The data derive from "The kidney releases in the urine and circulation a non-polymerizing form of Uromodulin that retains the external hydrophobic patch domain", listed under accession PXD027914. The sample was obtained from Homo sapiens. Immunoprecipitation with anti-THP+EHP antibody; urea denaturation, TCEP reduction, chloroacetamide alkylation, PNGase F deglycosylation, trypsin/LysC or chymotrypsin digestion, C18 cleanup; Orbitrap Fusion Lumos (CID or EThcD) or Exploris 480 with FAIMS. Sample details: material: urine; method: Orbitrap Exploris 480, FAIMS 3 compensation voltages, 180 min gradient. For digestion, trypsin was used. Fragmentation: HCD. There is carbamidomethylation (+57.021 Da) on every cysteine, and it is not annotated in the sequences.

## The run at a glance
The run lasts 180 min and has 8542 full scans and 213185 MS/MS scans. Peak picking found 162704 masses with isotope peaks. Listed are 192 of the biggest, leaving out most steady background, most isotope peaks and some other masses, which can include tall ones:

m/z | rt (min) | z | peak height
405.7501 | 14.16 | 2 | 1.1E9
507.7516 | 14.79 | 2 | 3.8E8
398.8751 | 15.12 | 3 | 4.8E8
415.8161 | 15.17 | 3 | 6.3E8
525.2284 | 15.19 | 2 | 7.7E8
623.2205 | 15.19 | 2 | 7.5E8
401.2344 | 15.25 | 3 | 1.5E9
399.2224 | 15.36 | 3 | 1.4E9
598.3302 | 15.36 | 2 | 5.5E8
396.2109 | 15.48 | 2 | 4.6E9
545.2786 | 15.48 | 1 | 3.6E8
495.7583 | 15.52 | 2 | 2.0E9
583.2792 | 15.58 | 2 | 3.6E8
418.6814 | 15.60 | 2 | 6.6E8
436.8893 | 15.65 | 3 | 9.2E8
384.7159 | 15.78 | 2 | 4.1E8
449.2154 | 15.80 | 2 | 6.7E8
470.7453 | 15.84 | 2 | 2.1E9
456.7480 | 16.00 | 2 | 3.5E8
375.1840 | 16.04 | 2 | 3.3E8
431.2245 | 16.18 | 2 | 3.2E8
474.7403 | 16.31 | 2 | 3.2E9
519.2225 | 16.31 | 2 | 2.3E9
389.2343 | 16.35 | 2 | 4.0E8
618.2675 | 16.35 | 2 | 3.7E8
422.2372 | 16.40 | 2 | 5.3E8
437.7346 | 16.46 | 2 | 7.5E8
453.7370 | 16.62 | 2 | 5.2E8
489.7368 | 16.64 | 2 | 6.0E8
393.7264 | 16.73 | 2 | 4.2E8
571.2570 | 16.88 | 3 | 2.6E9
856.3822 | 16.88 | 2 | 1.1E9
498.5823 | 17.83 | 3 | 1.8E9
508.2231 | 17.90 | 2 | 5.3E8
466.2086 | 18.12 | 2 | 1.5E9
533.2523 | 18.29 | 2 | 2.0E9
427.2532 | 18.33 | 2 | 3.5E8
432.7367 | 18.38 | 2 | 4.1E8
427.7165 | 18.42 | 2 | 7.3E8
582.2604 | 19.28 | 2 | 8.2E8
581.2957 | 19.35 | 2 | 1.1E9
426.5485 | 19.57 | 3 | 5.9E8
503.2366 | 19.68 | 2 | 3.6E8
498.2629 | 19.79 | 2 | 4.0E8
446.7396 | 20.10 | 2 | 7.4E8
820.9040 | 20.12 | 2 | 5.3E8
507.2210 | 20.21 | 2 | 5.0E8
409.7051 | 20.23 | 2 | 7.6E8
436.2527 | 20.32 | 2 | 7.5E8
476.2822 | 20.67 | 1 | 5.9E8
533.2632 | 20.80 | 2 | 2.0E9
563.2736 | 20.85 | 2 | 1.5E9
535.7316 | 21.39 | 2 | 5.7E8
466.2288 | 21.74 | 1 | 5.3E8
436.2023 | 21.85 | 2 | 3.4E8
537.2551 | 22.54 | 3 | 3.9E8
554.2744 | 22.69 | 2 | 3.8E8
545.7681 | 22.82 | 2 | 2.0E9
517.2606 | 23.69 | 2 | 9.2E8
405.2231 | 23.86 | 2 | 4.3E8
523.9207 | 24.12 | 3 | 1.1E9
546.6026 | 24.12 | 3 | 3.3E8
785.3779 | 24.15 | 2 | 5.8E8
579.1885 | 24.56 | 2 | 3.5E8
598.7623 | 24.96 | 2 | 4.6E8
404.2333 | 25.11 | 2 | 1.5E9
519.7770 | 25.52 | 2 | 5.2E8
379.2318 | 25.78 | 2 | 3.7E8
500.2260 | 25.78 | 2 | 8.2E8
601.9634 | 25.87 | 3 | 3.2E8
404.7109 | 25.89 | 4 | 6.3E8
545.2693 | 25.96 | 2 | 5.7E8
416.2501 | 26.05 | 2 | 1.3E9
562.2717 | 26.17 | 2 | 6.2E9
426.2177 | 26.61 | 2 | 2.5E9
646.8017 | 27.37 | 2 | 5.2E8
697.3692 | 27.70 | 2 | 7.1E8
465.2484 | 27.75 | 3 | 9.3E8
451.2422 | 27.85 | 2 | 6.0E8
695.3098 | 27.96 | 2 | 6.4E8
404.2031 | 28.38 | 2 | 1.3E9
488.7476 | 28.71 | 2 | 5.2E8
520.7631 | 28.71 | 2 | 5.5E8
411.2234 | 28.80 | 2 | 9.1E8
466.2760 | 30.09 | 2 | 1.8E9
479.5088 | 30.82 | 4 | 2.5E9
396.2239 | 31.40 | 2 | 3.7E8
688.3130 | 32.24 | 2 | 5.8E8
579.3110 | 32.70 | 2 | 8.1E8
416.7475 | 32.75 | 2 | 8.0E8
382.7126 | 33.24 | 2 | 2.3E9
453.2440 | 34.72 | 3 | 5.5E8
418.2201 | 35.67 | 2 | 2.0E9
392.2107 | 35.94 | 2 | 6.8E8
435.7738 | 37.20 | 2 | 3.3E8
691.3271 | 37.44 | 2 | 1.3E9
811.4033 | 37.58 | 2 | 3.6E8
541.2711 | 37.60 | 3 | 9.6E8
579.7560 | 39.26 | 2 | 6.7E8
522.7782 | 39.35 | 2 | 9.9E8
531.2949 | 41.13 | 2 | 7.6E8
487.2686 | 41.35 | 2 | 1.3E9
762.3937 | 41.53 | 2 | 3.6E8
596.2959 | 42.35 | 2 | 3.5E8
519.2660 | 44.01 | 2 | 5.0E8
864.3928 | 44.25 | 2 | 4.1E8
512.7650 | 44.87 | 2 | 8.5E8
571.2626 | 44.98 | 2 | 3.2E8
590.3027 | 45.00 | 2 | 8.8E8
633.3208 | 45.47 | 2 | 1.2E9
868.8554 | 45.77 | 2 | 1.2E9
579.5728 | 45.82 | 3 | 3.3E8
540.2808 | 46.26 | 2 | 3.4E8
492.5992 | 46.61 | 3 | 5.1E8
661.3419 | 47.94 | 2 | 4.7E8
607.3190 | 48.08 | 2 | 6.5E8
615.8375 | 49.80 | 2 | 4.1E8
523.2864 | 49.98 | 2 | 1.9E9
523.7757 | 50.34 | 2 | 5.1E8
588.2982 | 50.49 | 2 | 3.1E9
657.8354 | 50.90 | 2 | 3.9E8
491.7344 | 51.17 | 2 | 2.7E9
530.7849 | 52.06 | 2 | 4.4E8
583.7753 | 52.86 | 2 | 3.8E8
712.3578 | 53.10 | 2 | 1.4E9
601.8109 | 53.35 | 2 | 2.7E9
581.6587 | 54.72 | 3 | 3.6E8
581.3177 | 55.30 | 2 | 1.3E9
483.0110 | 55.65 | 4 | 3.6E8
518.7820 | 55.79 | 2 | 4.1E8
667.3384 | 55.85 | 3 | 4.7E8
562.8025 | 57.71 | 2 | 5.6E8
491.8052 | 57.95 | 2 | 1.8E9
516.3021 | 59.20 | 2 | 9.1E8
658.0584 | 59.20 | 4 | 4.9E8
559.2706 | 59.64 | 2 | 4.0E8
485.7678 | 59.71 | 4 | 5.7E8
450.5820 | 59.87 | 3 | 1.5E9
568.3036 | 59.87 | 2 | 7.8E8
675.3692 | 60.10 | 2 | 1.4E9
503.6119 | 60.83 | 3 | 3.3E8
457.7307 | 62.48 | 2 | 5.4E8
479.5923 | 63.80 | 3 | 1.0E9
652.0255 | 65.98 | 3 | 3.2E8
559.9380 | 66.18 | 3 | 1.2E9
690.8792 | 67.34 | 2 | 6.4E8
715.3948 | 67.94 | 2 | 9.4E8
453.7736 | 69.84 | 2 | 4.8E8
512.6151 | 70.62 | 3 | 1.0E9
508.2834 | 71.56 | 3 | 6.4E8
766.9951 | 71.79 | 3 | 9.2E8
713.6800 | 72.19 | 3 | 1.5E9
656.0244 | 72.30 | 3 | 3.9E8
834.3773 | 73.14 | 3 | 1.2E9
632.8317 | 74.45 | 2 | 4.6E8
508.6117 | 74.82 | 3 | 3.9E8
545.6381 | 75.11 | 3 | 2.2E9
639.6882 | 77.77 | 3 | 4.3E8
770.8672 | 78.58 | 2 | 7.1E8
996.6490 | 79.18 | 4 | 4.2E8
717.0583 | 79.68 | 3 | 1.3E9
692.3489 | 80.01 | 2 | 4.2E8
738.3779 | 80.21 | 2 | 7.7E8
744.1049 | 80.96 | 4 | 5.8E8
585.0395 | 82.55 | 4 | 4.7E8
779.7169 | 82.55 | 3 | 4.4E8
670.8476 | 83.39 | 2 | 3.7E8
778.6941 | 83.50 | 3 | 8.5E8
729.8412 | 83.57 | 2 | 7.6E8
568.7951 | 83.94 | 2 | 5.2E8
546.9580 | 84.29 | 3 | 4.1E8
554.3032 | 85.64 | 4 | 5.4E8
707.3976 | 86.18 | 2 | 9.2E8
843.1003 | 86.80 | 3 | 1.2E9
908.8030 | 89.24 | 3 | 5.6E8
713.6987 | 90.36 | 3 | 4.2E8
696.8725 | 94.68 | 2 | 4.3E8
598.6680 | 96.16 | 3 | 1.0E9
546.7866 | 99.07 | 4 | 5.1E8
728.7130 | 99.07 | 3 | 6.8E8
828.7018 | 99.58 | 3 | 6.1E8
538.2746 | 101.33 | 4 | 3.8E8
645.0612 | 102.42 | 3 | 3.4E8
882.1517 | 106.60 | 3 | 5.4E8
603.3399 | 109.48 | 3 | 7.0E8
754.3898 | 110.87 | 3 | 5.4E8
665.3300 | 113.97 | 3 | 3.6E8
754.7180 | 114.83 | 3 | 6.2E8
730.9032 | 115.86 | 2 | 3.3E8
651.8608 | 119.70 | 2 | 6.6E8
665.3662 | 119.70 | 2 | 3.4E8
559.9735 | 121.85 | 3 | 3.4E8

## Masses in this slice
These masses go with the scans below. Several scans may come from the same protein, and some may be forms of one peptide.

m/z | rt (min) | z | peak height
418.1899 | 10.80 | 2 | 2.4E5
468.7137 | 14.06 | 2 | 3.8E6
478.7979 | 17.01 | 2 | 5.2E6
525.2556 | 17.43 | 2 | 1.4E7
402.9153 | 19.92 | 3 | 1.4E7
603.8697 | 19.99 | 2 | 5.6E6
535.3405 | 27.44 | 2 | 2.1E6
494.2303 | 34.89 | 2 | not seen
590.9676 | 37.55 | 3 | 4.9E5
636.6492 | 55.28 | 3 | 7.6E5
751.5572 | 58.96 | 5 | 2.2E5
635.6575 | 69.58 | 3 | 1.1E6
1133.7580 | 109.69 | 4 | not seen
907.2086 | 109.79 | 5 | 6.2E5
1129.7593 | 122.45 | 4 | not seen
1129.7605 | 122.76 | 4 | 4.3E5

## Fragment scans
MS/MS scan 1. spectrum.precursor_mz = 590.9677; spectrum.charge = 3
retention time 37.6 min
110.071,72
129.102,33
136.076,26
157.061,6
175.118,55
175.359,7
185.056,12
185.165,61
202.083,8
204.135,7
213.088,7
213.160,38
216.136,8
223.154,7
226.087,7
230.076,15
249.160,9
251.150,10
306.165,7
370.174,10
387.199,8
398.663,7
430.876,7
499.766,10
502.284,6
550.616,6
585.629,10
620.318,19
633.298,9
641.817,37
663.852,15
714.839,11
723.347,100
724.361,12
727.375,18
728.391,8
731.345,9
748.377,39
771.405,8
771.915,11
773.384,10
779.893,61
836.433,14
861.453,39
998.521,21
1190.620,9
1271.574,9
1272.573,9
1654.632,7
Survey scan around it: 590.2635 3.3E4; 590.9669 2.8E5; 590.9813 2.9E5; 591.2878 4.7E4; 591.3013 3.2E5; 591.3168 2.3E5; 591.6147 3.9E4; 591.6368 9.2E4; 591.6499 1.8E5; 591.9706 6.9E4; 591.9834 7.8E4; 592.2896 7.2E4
Candidate: DNSKNTLHLQMNSLR
Certainty: almost certain
Assigned peaks:
110.071	H immonium
175.118	y(1)+
202.083	a(2)+
216.136	internal-SK
223.154	internal-LH-CO
230.076	b(2)+
251.150	internal-LH
387.199	b(7)++
499.766	y(8)++
620.318	y(5)+
633.298	b(11)-NH3++
641.817	b(11)++
663.852	y(11)++
731.345	y(6)-NH3+
748.377	y(6)+
771.405	y(13)++
773.384	b(7)+
861.453	y(7)+
998.521	y(8)+

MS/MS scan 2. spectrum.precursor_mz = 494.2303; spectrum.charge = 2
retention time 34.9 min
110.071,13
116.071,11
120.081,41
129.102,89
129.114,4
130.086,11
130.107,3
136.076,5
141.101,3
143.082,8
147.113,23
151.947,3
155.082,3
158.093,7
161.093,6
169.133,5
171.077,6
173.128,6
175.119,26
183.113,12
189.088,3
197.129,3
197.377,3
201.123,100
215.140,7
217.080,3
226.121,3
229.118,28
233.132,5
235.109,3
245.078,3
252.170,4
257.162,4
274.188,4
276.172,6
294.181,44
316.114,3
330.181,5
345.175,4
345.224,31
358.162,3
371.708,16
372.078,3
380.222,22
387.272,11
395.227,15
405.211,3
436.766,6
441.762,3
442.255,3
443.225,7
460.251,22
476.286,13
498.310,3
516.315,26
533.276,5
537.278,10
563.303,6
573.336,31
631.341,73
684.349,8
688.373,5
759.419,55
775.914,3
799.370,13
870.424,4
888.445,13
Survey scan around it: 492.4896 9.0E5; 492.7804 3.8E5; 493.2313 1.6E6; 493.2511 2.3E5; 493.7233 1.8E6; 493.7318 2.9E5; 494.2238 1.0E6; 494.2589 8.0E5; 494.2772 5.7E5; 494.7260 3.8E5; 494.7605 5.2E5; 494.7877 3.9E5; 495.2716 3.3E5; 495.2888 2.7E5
Candidate: no peptide assigned

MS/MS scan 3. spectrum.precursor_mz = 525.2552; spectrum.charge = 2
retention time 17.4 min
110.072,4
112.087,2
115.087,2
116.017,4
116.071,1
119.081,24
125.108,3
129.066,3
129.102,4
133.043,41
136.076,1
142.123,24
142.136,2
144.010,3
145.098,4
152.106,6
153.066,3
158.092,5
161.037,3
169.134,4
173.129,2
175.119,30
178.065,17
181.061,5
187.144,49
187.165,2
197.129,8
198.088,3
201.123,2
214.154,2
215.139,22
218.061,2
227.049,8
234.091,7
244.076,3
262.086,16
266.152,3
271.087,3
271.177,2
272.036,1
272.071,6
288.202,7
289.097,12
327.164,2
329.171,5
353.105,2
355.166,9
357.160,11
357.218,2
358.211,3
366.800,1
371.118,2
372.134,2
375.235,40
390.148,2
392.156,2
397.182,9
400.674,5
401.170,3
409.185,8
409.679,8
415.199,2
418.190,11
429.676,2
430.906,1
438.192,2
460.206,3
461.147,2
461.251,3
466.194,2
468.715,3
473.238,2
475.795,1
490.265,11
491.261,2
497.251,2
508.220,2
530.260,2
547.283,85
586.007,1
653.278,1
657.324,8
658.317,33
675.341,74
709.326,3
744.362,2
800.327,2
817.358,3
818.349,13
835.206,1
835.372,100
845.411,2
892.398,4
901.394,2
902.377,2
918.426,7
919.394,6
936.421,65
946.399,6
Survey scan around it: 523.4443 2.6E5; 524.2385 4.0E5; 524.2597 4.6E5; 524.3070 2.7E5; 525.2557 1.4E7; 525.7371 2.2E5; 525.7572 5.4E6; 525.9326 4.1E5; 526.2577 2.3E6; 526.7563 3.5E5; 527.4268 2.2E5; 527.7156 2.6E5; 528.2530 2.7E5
Candidate: ITCQGDSLR
Certainty: almost certain
Assigned peaks:
112.087	R-NH3 immonium
133.043	C(cam) immonium
158.092	y(1)-NH3+
173.129	internal-SL-CO
175.119	y(1)+
187.144	a(2)+
197.129	b(2)-H2O+
201.123	internal-SL
215.139	b(2)+
234.091	internal-TC-CO
244.076	internal-TC-H2O
262.086	internal-TC
271.177	y(2)-NH3+
288.202	y(2)+
289.097	internal-CQ
329.171	y(6)-H2O++
357.160	b(3)-H2O+
358.211	y(3)-NH3+
375.235	y(3)+
409.185	y(7)-H2O++
409.679	y(7)-NH3++
418.190	y(7)++
460.206	y(8)-NH3++
461.147	internal-CQGD
468.715	y(8)++
473.238	y(4)-NH3+
490.265	y(4)+
530.260	y(5)-NH3+
547.283	y(5)+
658.317	y(6)-NH3+
675.341	y(6)+
817.358	y(7)-H2O+
818.349	y(7)-NH3+
835.372	y(7)+
919.394	y(8)-NH3+
936.421	y(8)+

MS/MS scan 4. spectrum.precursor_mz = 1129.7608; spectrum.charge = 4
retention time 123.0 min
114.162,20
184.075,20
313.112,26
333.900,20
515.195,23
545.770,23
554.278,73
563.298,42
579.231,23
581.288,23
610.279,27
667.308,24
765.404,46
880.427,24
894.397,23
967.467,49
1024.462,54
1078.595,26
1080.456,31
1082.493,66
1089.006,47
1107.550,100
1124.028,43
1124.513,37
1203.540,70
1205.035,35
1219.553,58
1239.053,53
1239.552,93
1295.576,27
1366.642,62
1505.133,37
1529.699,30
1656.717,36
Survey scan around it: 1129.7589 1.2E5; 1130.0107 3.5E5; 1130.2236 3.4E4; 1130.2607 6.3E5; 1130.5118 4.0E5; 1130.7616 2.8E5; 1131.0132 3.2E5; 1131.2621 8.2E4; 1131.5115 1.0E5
Candidate: KRYN[Deamidated]LTSQDVGSGTSNNSQACAQFLEQ[Deamidated]YFHDSDLAQFMR
Certainty: less likely
Alternative assignments: KRYN[Deamidated]LTSQDVGSGTSN[Deamidated]NSQACAQFLEQYFHDSDLAQFMR, less likely; KRYN[Deamidated]LTSQDVGSGTSNN[Deamidated]SQACAQFLEQYFHDSDLAQFMR, less likely
Localization is not certain.
Assigned peaks under the best match:
545.770	b(9)-NH3++
554.278	b(9)++
563.298	b(4)+
581.288	y(4)+
610.279	y(10)++
765.404	y(6)+
880.427	y(7)+
894.397	y(14)++
967.467	y(8)+
1024.462	y(16)++
1082.493	y(9)+
1107.550	b(9)+
1124.028	y(18)++
1219.553	y(10)+
1239.552	y(20)++
1366.642	y(11)+
1529.699	y(12)+

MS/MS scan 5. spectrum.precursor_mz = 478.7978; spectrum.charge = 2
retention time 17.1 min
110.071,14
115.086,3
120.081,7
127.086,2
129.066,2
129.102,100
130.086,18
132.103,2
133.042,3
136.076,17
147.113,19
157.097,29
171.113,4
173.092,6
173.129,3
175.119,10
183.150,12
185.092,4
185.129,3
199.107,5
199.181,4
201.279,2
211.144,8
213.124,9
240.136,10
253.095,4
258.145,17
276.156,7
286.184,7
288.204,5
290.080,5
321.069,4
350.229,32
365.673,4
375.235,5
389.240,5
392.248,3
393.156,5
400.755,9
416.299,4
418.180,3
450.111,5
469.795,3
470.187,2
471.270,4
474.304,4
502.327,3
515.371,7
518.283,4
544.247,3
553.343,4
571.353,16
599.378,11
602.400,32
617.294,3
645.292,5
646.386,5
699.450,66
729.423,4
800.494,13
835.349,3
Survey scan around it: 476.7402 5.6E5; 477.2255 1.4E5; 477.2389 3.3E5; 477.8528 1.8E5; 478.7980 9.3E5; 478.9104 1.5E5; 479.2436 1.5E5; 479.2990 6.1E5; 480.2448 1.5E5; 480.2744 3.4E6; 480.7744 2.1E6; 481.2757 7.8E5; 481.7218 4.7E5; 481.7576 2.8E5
Candidate: GVTPSVIRK
Certainty: almost certain
Assigned peaks:
129.102	a(2)+
130.086	y(1)-NH3+
147.113	y(1)+
157.097	b(2)+
171.113	internal-TP-CO
185.092	internal-PS
199.107	internal-TP
240.136	b(3)-H2O+
258.145	b(3)+
286.184	y(2)-NH3+
350.229	y(6)++
400.755	y(7)++
416.299	y(3)+
469.795	precursor-H2O++
515.371	y(4)+
553.343	internal-PSVIR
602.400	y(5)+
699.450	y(6)+
800.494	y(7)+

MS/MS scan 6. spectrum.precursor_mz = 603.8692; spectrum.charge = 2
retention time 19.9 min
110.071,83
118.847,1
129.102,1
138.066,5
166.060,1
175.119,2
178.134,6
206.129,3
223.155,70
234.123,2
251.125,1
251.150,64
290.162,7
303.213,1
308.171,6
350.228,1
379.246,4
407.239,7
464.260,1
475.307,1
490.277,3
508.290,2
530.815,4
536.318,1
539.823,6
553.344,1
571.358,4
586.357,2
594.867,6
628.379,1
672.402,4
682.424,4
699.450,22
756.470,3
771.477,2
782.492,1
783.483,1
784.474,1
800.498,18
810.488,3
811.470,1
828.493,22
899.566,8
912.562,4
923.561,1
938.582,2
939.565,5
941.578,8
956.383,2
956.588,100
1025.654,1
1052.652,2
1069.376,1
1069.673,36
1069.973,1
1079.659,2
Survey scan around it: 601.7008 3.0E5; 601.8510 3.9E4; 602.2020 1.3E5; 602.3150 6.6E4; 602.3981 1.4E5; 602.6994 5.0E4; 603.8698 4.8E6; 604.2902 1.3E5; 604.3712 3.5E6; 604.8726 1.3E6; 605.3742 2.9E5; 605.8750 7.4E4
Against scan 5, this peptide measures about 250.14 Da heavier. Shared peaks include that scan's y(6)+, y(6)++ and y(7)+. Moved by the same mass: that scan's b(2)+ to 407.239 (b(4)+ here), b(3)+ to 508.290 (b(5)+ here).
Candidate: HLGVTPSVIRK
Certainty: almost certain
Assigned peaks:
110.071	H immonium
129.102	y(1)-H2O+
223.155	a(2)+
251.150	b(2)+
290.162	b(3)-H2O+
303.213	y(2)+
308.171	b(3)+
350.228	y(6)++
379.246	a(4)+
407.239	b(4)+
490.277	b(5)-H2O+
508.290	b(5)+
530.815	b(10)++
553.344	internal-PSVIR
594.867	precursor-H2O++
682.424	y(6)-NH3+
699.450	y(6)+
782.492	y(7)-H2O+
800.498	y(7)+
899.566	y(8)+
938.582	y(9)-H2O+
939.565	y(9)-NH3+
956.588	y(9)+
1052.652	y(10)-NH3+
1069.673	y(10)+

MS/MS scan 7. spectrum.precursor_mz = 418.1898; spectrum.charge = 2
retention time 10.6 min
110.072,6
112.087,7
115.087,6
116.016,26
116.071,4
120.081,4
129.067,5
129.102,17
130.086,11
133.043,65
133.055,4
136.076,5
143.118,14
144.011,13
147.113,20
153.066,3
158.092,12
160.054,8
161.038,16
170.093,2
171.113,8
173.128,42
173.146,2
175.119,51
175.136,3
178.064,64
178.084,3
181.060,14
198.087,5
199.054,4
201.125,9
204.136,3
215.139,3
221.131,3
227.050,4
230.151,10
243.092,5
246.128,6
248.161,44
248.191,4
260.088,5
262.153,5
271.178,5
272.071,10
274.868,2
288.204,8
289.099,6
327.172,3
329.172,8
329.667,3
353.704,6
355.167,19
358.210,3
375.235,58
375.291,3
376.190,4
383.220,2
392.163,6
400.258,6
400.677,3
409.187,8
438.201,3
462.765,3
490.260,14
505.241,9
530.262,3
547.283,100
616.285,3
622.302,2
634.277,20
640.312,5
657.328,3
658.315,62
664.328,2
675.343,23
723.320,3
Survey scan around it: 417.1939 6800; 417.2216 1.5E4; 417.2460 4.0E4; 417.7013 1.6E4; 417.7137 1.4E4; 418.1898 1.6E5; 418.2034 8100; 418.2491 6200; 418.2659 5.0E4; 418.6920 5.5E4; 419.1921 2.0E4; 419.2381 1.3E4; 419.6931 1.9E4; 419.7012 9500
Against scan 3, the neutral mass is about 214.13 Da lighter. Shared peaks include that scan's y(1)+, y(2)+, y(3)+, y(4)+, y(5)+ and y(6)+.
Candidate: CQGDSLR
Certainty: almost certain
Assigned peaks:
112.087	R-NH3 immonium
133.043	a(1)+
158.092	y(1)-NH3+
173.128	internal-SL-CO
175.119	y(1)+
201.125	internal-SL
260.088	internal-GDS
271.178	y(2)-NH3+
272.071	b(2)-NH3+
288.204	y(2)+
289.099	b(2)+
329.172	y(6)-H2O++
358.210	y(3)-NH3+
375.235	y(3)+
409.187	precursor-H2O++
490.260	y(4)+
530.262	y(5)-NH3+
547.283	y(5)+
657.328	y(6)-H2O+
658.315	y(6)-NH3+
675.343	y(6)+

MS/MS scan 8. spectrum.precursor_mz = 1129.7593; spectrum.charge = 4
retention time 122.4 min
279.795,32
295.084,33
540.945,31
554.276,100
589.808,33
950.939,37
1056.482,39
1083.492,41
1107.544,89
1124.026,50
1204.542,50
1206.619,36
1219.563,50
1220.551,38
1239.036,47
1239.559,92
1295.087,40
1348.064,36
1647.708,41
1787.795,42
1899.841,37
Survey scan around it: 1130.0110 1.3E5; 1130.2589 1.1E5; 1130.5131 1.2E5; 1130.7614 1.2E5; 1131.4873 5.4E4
Candidate: KRYN[Deamidated]LTSQDVGSGTSNNSQACAQFLEQYFHDSDLAQ[Deamidated]FMR
Certainty: less likely
Alternative assignments: KR[Deamidated]YNLTSQDVGSGTSNNSQACAQFLEQYFHDSDLAQ[Deamidated]FMR, less likely; KRYNLTSQ[Deamidated]DVGSGTSNNSQACAQFLEQYFHDSDLAQ[Deamidated]FMR, less likely
Localization is not certain.
Assigned peaks under the best match:
554.276	b(9)++
950.939	y(15)++
1083.492	y(9)+
1107.544	b(9)+
1124.026	y(18)++
1206.619	b(10)+
1220.551	y(10)+
1239.559	y(20)++
1295.087	y(21)-NH3++
1787.795	y(14)+

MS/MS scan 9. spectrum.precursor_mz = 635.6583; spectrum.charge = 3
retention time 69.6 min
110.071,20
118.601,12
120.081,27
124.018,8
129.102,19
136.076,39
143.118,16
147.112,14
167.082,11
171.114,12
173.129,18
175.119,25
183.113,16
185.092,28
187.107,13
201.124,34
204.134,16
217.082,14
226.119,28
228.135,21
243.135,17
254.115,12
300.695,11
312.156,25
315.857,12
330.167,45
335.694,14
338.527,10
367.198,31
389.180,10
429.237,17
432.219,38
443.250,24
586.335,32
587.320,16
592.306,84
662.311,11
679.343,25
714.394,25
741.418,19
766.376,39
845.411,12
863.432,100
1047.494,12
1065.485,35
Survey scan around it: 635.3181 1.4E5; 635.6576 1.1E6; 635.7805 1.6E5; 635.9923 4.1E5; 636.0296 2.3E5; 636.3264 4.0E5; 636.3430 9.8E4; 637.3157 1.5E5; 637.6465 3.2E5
Candidate: LSELVQAVSDPSSPQYGK
Certainty: almost certain
Assigned peaks:
129.102	y(1)-H2O+
136.076	Y immonium
143.118	internal-AV-CO
147.112	y(1)+
167.082	internal-PS-H2O
171.114	internal-AV
173.129	a(2)+
183.113	b(2)-H2O+
185.092	internal-PS
187.107	y(2)-NH3+
201.124	b(2)+
204.134	y(2)+
217.082	internal-SE
226.119	internal-PQ
228.135	internal-VQ
243.135	internal-EL
312.156	b(3)-H2O+
330.167	b(3)+
367.198	y(3)+
389.180	internal-PQY
429.237	internal-SELV
432.219	y(8)++
443.250	b(4)+
592.306	y(5)+
662.311	y(6)-NH3+
679.343	y(6)+
741.418	b(7)+
766.376	y(7)+
845.411	y(8)-H2O+
863.432	y(8)+
1065.485	y(10)+

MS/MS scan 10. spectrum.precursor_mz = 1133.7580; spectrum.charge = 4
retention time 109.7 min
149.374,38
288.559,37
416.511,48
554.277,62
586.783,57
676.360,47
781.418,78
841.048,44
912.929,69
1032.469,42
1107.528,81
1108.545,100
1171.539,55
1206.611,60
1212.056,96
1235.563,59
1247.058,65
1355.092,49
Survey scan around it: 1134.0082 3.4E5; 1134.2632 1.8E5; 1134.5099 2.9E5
Candidate: KRYN[Deamidated]LTSQDVGSGTSNN[Deamidated]SQACAQFLEQYFHDSDLAQFM[Oxidation]R
Certainty: less likely
Alternative assignments: KRYN[Deamidated]LTSQDVGSGTSN[Deamidated]NSQACAQFLEQYFHDSDLAQFM[Oxidation]R, less likely; KRYNLTSQ[Deamidated]DVGSGTSNN[Deamidated]SQACAQFLEQYFHDSDLAQFM[Oxidation]R, less likely
Localization is not certain.
Assigned peaks under the best match:
554.277	b(9)++
781.418	y(6)+
912.929	b(17)++
1107.528	b(9)+
1171.539	b(22)++
1206.611	b(10)+
1235.563	y(10)+
1247.058	y(20)++

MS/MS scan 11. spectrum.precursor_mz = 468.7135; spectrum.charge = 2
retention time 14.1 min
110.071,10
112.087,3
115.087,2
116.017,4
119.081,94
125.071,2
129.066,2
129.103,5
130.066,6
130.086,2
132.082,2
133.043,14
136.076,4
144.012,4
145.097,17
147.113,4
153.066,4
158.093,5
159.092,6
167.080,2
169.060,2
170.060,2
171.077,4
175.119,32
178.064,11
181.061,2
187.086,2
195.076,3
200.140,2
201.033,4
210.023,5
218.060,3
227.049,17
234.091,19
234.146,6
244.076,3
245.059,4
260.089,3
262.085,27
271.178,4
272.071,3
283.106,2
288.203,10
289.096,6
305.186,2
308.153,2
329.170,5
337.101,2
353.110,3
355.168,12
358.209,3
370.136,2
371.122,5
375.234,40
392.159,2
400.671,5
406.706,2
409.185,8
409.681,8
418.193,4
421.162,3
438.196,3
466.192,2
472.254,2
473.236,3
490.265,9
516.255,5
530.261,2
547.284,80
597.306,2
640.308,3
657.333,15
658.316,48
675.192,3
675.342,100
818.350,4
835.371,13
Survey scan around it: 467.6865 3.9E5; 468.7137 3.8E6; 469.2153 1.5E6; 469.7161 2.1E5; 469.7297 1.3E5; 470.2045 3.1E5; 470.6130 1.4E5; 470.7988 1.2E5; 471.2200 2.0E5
Relative to scan 7, this peptide measures about 101.05 Da heavier. Shared peaks include scan 7's y(1)+, y(2)+, y(3)+, y(4)+, y(5)+ and y(6)+.
Candidate: TCQGDSLR
Certainty: almost certain
Assigned peaks:
112.087	R-NH3 immonium
133.043	C(cam) immonium
158.093	y(1)-NH3+
175.119	y(1)+
234.091	a(2)+
244.076	b(2)-H2O+
260.089	internal-GDS
262.085	b(2)+
271.178	y(2)-NH3+
288.203	y(2)+
289.096	internal-CQ
329.170	y(6)-H2O++
358.209	y(3)-NH3+
375.234	y(3)+
409.185	y(7)-H2O++
409.681	y(7)-NH3++
418.193	y(7)++
472.254	y(4)-H2O+
473.236	y(4)-NH3+
490.265	y(4)+
530.261	y(5)-NH3+
547.284	y(5)+
657.333	y(6)-H2O+
658.316	y(6)-NH3+
675.342	y(6)+
818.350	y(7)-NH3+
835.371	y(7)+

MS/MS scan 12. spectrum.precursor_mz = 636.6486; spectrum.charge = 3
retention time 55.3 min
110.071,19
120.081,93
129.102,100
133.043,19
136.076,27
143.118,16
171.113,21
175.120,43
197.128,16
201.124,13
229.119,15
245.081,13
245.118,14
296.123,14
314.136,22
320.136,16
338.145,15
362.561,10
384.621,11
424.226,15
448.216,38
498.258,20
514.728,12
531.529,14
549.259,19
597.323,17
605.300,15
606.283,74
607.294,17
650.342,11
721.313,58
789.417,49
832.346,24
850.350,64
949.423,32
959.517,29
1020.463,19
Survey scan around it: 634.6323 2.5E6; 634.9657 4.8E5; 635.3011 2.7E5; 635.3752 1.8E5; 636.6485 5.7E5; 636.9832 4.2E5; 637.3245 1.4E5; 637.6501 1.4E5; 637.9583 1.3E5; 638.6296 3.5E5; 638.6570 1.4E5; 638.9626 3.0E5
Candidate: YKPDTLAVAVEN[Deamidated]GTGTDR
Certainty: almost certain
Assigned peaks:
136.076	Y immonium
143.118	internal-AV-CO
171.113	internal-AV
175.120	y(1)+
201.124	internal-VE-CO
229.119	internal-VE
296.123	internal-PDT-H2O
314.136	internal-PDT
448.216	y(4)+
498.258	internal-PDTLA
549.259	y(5)+
597.323	internal-PDTLAV
605.300	b(5)+
606.283	y(6)+
721.313	y(7)+
789.417	b(7)+
832.346	y(8)-H2O+
850.350	y(8)+
949.423	y(9)+
959.517	b(9)+
1020.463	y(10)+

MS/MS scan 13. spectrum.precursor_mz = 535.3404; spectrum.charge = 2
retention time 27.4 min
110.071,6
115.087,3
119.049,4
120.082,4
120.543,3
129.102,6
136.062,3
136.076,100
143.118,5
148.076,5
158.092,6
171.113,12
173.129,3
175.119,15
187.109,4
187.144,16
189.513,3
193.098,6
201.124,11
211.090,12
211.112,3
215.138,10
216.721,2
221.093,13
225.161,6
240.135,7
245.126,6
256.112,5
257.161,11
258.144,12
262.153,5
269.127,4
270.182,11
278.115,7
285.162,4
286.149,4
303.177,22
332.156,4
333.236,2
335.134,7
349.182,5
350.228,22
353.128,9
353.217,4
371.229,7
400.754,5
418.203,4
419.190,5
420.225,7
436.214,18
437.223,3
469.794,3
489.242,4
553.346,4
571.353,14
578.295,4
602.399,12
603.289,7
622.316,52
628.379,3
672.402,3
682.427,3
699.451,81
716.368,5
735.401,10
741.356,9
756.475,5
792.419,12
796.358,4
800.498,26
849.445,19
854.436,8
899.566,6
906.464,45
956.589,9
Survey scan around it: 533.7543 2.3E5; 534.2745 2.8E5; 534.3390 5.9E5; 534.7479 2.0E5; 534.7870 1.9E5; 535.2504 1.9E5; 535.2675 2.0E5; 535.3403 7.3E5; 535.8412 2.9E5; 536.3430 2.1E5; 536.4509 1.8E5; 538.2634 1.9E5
Compared with scan 5, this peptide measures about 113.09 Da heavier. Recurring here: that scan's y(5)+, y(6)+, y(6)++, y(7)+ and y(7)++. Moved by the same mass: scan 5's b(2)+ to 270.182 (b(3)+ here), b(3)+ to 371.229 (b(4)+ here).
Candidate: LGVTPSVIRK
Certainty: almost certain
Assigned peaks:
129.102	y(1)-H2O+
143.118	a(2)+
171.113	b(2)+
240.135	internal-GVT-H2O
258.144	internal-GVT
270.182	b(3)+
350.228	y(6)++
353.217	b(4)-H2O+
371.229	b(4)+
400.754	y(7)++
469.794	y(9)-H2O++
553.346	internal-PSVIR
602.399	y(5)+
682.427	y(6)-NH3+
699.451	y(6)+
800.498	y(7)+
899.566	y(8)+
956.589	y(9)+

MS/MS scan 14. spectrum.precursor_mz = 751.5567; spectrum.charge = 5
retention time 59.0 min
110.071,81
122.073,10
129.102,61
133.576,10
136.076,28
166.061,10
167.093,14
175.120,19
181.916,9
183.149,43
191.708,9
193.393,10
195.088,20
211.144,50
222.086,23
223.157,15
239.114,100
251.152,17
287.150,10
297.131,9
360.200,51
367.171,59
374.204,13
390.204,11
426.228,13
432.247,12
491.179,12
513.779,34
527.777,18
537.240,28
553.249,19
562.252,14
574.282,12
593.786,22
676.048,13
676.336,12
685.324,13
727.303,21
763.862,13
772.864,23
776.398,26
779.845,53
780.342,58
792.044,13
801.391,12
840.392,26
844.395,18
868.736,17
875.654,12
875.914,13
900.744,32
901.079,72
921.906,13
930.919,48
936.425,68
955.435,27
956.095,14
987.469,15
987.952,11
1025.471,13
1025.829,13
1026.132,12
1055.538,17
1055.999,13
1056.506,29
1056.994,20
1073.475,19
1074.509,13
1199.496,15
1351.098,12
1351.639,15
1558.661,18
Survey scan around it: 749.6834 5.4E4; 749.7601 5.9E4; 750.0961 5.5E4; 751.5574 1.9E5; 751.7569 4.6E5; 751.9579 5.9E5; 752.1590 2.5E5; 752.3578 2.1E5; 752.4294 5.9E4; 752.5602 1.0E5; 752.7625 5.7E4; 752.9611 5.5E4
Candidate: THQWKPLYPDDYVHISSKPCDLHCTTVDGQR
Certainty: almost certain
Assigned peaks:
110.071	H immonium
136.076	Y immonium
175.120	y(1)+
183.149	internal-PL-CO
211.144	internal-PL
223.157	internal-HI-CO
239.114	b(2)+
251.152	internal-HI
360.200	y(3)+
367.171	b(3)+
491.179	internal-YPDD
527.777	b(8)++
537.240	y(9)++
553.249	b(4)+
593.786	y(10)++
727.303	internal-PDDYVH
763.862	b(12)-H2O++
772.864	b(12)++
776.398	y(7)+
779.845	y(13)++
780.342	y(13)++ 13C
900.744	y(23)+++
901.079	y(23)+++ 13C
921.906	y(16)-H2O++
930.919	y(16)++
936.425	y(8)+
987.469	y(17)++
1055.999	y(18)++
1056.506	y(18)++ 13C
1073.475	y(9)+
1558.661	y(13)+

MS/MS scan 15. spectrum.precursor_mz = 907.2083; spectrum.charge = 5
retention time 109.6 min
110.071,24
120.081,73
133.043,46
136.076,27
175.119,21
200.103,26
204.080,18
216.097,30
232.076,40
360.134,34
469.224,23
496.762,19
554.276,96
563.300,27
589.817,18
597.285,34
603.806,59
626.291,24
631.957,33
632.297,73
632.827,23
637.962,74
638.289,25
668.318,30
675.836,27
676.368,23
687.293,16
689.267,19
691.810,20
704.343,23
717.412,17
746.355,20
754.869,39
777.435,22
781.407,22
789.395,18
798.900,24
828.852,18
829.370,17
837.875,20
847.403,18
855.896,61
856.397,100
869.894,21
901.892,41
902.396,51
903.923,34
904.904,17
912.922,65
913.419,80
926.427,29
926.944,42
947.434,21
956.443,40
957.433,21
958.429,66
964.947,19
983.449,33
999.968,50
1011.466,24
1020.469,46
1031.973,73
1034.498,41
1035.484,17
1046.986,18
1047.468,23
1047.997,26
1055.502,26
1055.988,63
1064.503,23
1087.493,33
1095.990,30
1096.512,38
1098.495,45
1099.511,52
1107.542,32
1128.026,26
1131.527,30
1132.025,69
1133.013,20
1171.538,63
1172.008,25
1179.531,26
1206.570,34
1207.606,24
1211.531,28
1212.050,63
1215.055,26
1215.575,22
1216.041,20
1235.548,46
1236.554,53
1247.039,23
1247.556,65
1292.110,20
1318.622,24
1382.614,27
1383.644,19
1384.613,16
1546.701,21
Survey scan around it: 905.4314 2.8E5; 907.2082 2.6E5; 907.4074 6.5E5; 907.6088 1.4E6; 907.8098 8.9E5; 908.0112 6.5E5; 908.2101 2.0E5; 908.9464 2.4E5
Candidate: KRYN[Deamidated]LTSQDVGSGTSN[Deamidated]NSQACAQFLEQYFHDSDLAQFM[Oxidation]R
Certainty: highly likely
Alternative assignments: KRYN[Deamidated]LTSQDVGSGTSNN[Deamidated]SQACAQFLEQYFHDSDLAQFM[Oxidation]R, less likely
Localization is not certain.
Assigned peaks under the best match:
110.071	H immonium
120.081	F immonium
133.043	C(cam) immonium
136.076	Y immonium
175.119	y(1)+
200.103	internal-QA
204.080	internal-AC-CO
216.097	internal-SQ
232.076	internal-AC
360.134	internal-QAC
469.224	y(3)+
496.762	b(8)++
554.276	b(9)++
563.300	b(4)+
597.285	y(4)+
603.806	b(10)++
637.962	b(18)+++
668.318	y(5)+
675.836	b(12)++
676.368	b(5)+
691.810	y(11)++
704.343	b(13)++
746.355	b(14)-NH3++
754.869	b(14)++
777.435	b(6)+
781.407	y(6)+
789.395	b(15)-H2O++
828.852	y(13)-NH3++
855.896	b(16)++
856.397	b(16)++ 13C
869.894	y(14)-CH4SO++
901.892	y(14)++
902.396	y(14)++ 13C
903.923	b(17)-H2O++
912.922	b(17)++
913.419	b(17)++ 13C
947.434	b(18)-H2O++
956.443	b(18)++
958.429	y(15)++
983.449	y(8)+
999.968	y(16)-CH4SO++
1011.466	b(19)-H2O++
1020.469	b(19)++
1031.973	y(16)++
1046.986	b(20)-H2O++
1047.468	b(20)-NH3++
1055.988	b(20)++
1087.493	y(17)-NH3++
1095.990	y(17)++
1098.495	y(9)+
1107.542	b(9)+
1131.527	y(18)++
1132.025	y(18)++ 13C
1171.538	b(22)++
1179.531	y(19)-CH4SO++
1211.531	y(19)++
1215.055	y(20)-CH4SO++
1235.548	y(10)+
1236.554	y(10)+ 13C
1247.039	y(20)++
1318.622	y(11)-CH4SO+
1382.614	y(11)+

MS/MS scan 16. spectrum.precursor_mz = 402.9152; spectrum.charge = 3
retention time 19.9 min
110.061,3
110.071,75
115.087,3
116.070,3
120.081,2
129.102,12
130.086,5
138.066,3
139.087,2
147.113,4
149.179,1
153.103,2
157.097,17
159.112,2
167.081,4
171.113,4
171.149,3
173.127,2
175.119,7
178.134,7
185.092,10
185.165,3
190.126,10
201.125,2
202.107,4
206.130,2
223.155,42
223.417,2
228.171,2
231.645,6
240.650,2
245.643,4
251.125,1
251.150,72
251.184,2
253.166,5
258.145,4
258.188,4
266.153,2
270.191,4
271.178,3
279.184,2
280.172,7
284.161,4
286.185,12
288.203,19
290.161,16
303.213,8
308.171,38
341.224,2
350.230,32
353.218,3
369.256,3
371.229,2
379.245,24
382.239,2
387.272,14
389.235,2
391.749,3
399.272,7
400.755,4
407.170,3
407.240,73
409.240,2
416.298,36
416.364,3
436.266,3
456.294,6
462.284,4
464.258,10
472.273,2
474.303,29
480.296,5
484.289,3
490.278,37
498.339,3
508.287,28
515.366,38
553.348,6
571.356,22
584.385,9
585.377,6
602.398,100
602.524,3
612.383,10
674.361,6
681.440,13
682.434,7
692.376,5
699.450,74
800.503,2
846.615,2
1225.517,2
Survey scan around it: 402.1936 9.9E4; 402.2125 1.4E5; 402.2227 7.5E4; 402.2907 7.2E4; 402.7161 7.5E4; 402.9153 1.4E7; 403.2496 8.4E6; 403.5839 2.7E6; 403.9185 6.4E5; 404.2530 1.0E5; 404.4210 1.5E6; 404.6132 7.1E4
Same neutral mass as scan 6, in a different charge state and at about the same time. Recurring here: that scan's b(2)+, b(3)+, b(4)+, b(5)+, y(2)+, y(6)+, y(6)++ and y(7)+.
Candidate: HLGVTPSVIRK
Certainty: almost certain
Assigned peaks:
110.071	H immonium
129.102	y(1)-H2O+
130.086	y(1)-NH3+
147.113	y(1)+
157.097	internal-GV
167.081	internal-PS-H2O
171.113	internal-LG
173.127	internal-VT-CO
185.092	internal-PS
201.125	internal-VT
223.155	a(2)+
245.643	b(5)-H2O++
251.150	b(2)+
258.145	internal-GVT
258.188	y(4)++
270.191	internal-IR
284.161	internal-PSV
286.185	y(2)-NH3+
290.161	b(3)-H2O+
303.213	y(2)+
308.171	b(3)+
341.224	y(6)-H2O++
350.230	y(6)++
371.229	internal-LGVT
379.245	a(4)+
391.749	y(7)-H2O++
399.272	y(3)-NH3+
400.755	y(7)++
407.240	b(4)+
416.298	y(3)+
456.294	internal-SVIR
480.296	a(5)+
490.278	b(5)-H2O+
498.339	y(4)-NH3+
508.287	b(5)+
515.366	y(4)+
553.348	internal-PSVIR
584.385	y(5)-H2O+
585.377	y(5)-NH3+
602.398	y(5)+
674.361	b(7)-H2O+
681.440	y(6)-H2O+
692.376	b(7)+
699.450	y(6)+
800.503	y(7)+

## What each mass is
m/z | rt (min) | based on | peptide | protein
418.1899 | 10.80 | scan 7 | CQGDSLR | IGLV3-19
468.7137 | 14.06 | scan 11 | TCQGDSLR | IGLV3-19
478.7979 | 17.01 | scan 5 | GVTPSVIRK | TPP1
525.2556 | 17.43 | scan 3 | ITCQGDSLR | IGLV3-19
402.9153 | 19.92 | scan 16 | HLGVTPSVIRK | TPP1
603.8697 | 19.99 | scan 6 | HLGVTPSVIRK | TPP1
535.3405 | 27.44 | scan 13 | LGVTPSVIRK | TPP1
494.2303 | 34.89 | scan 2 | not assigned | -
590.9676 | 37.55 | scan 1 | DNSKNTLHLQMNSLR | IGHV3-38-3
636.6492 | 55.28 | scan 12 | YKPDTLAVAVEN[Deamidated]GTGTDR | FAM234A
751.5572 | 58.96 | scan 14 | THQWKPLYPDDYVHISSKPCDLHCTTVDGQR | ADAMTSL2
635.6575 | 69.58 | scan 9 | LSELVQAVSDPSSPQYGK | TPP1
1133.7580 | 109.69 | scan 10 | KRYN[Deamidated]LTSQDVGSGTSNN[Deamidated]SQACAQFLEQYFHDSDLAQFM[Oxidation]R (only a guess) | TPP1, if the peptide is right
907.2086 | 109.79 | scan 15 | KRYN[Deamidated]LTSQDVGSGTSN[Deamidated]NSQACAQFLEQYFHDSDLAQFM[Oxidation]R (site uncertain) | TPP1
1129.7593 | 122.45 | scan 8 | KRYN[Deamidated]LTSQDVGSGTSNNSQACAQFLEQYFHDSDLAQ[Deamidated]FMR (only a guess) | TPP1, if the peptide is right
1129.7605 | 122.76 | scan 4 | KRYN[Deamidated]LTSQDVGSGTSNNSQACAQFLEQ[Deamidated]YFHDSDLAQFMR (only a guess) | TPP1, if the peptide is right

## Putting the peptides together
- Scans 3, 7 and 11: 3 peptides of Immunoglobulin lambda variable 3-19 (IGLV3-19, P01714). These scans cover residues 39-47 of its 112 residues.
- Scans 5, 6, 9, 13, 15 and 16: 5 peptides of Tripeptidyl-peptidase 1 (TPP1, O14773). These scans cover residues 61-78 and 197-245 of its 563 residues. Scans 4, 8 and 10 may belong here too.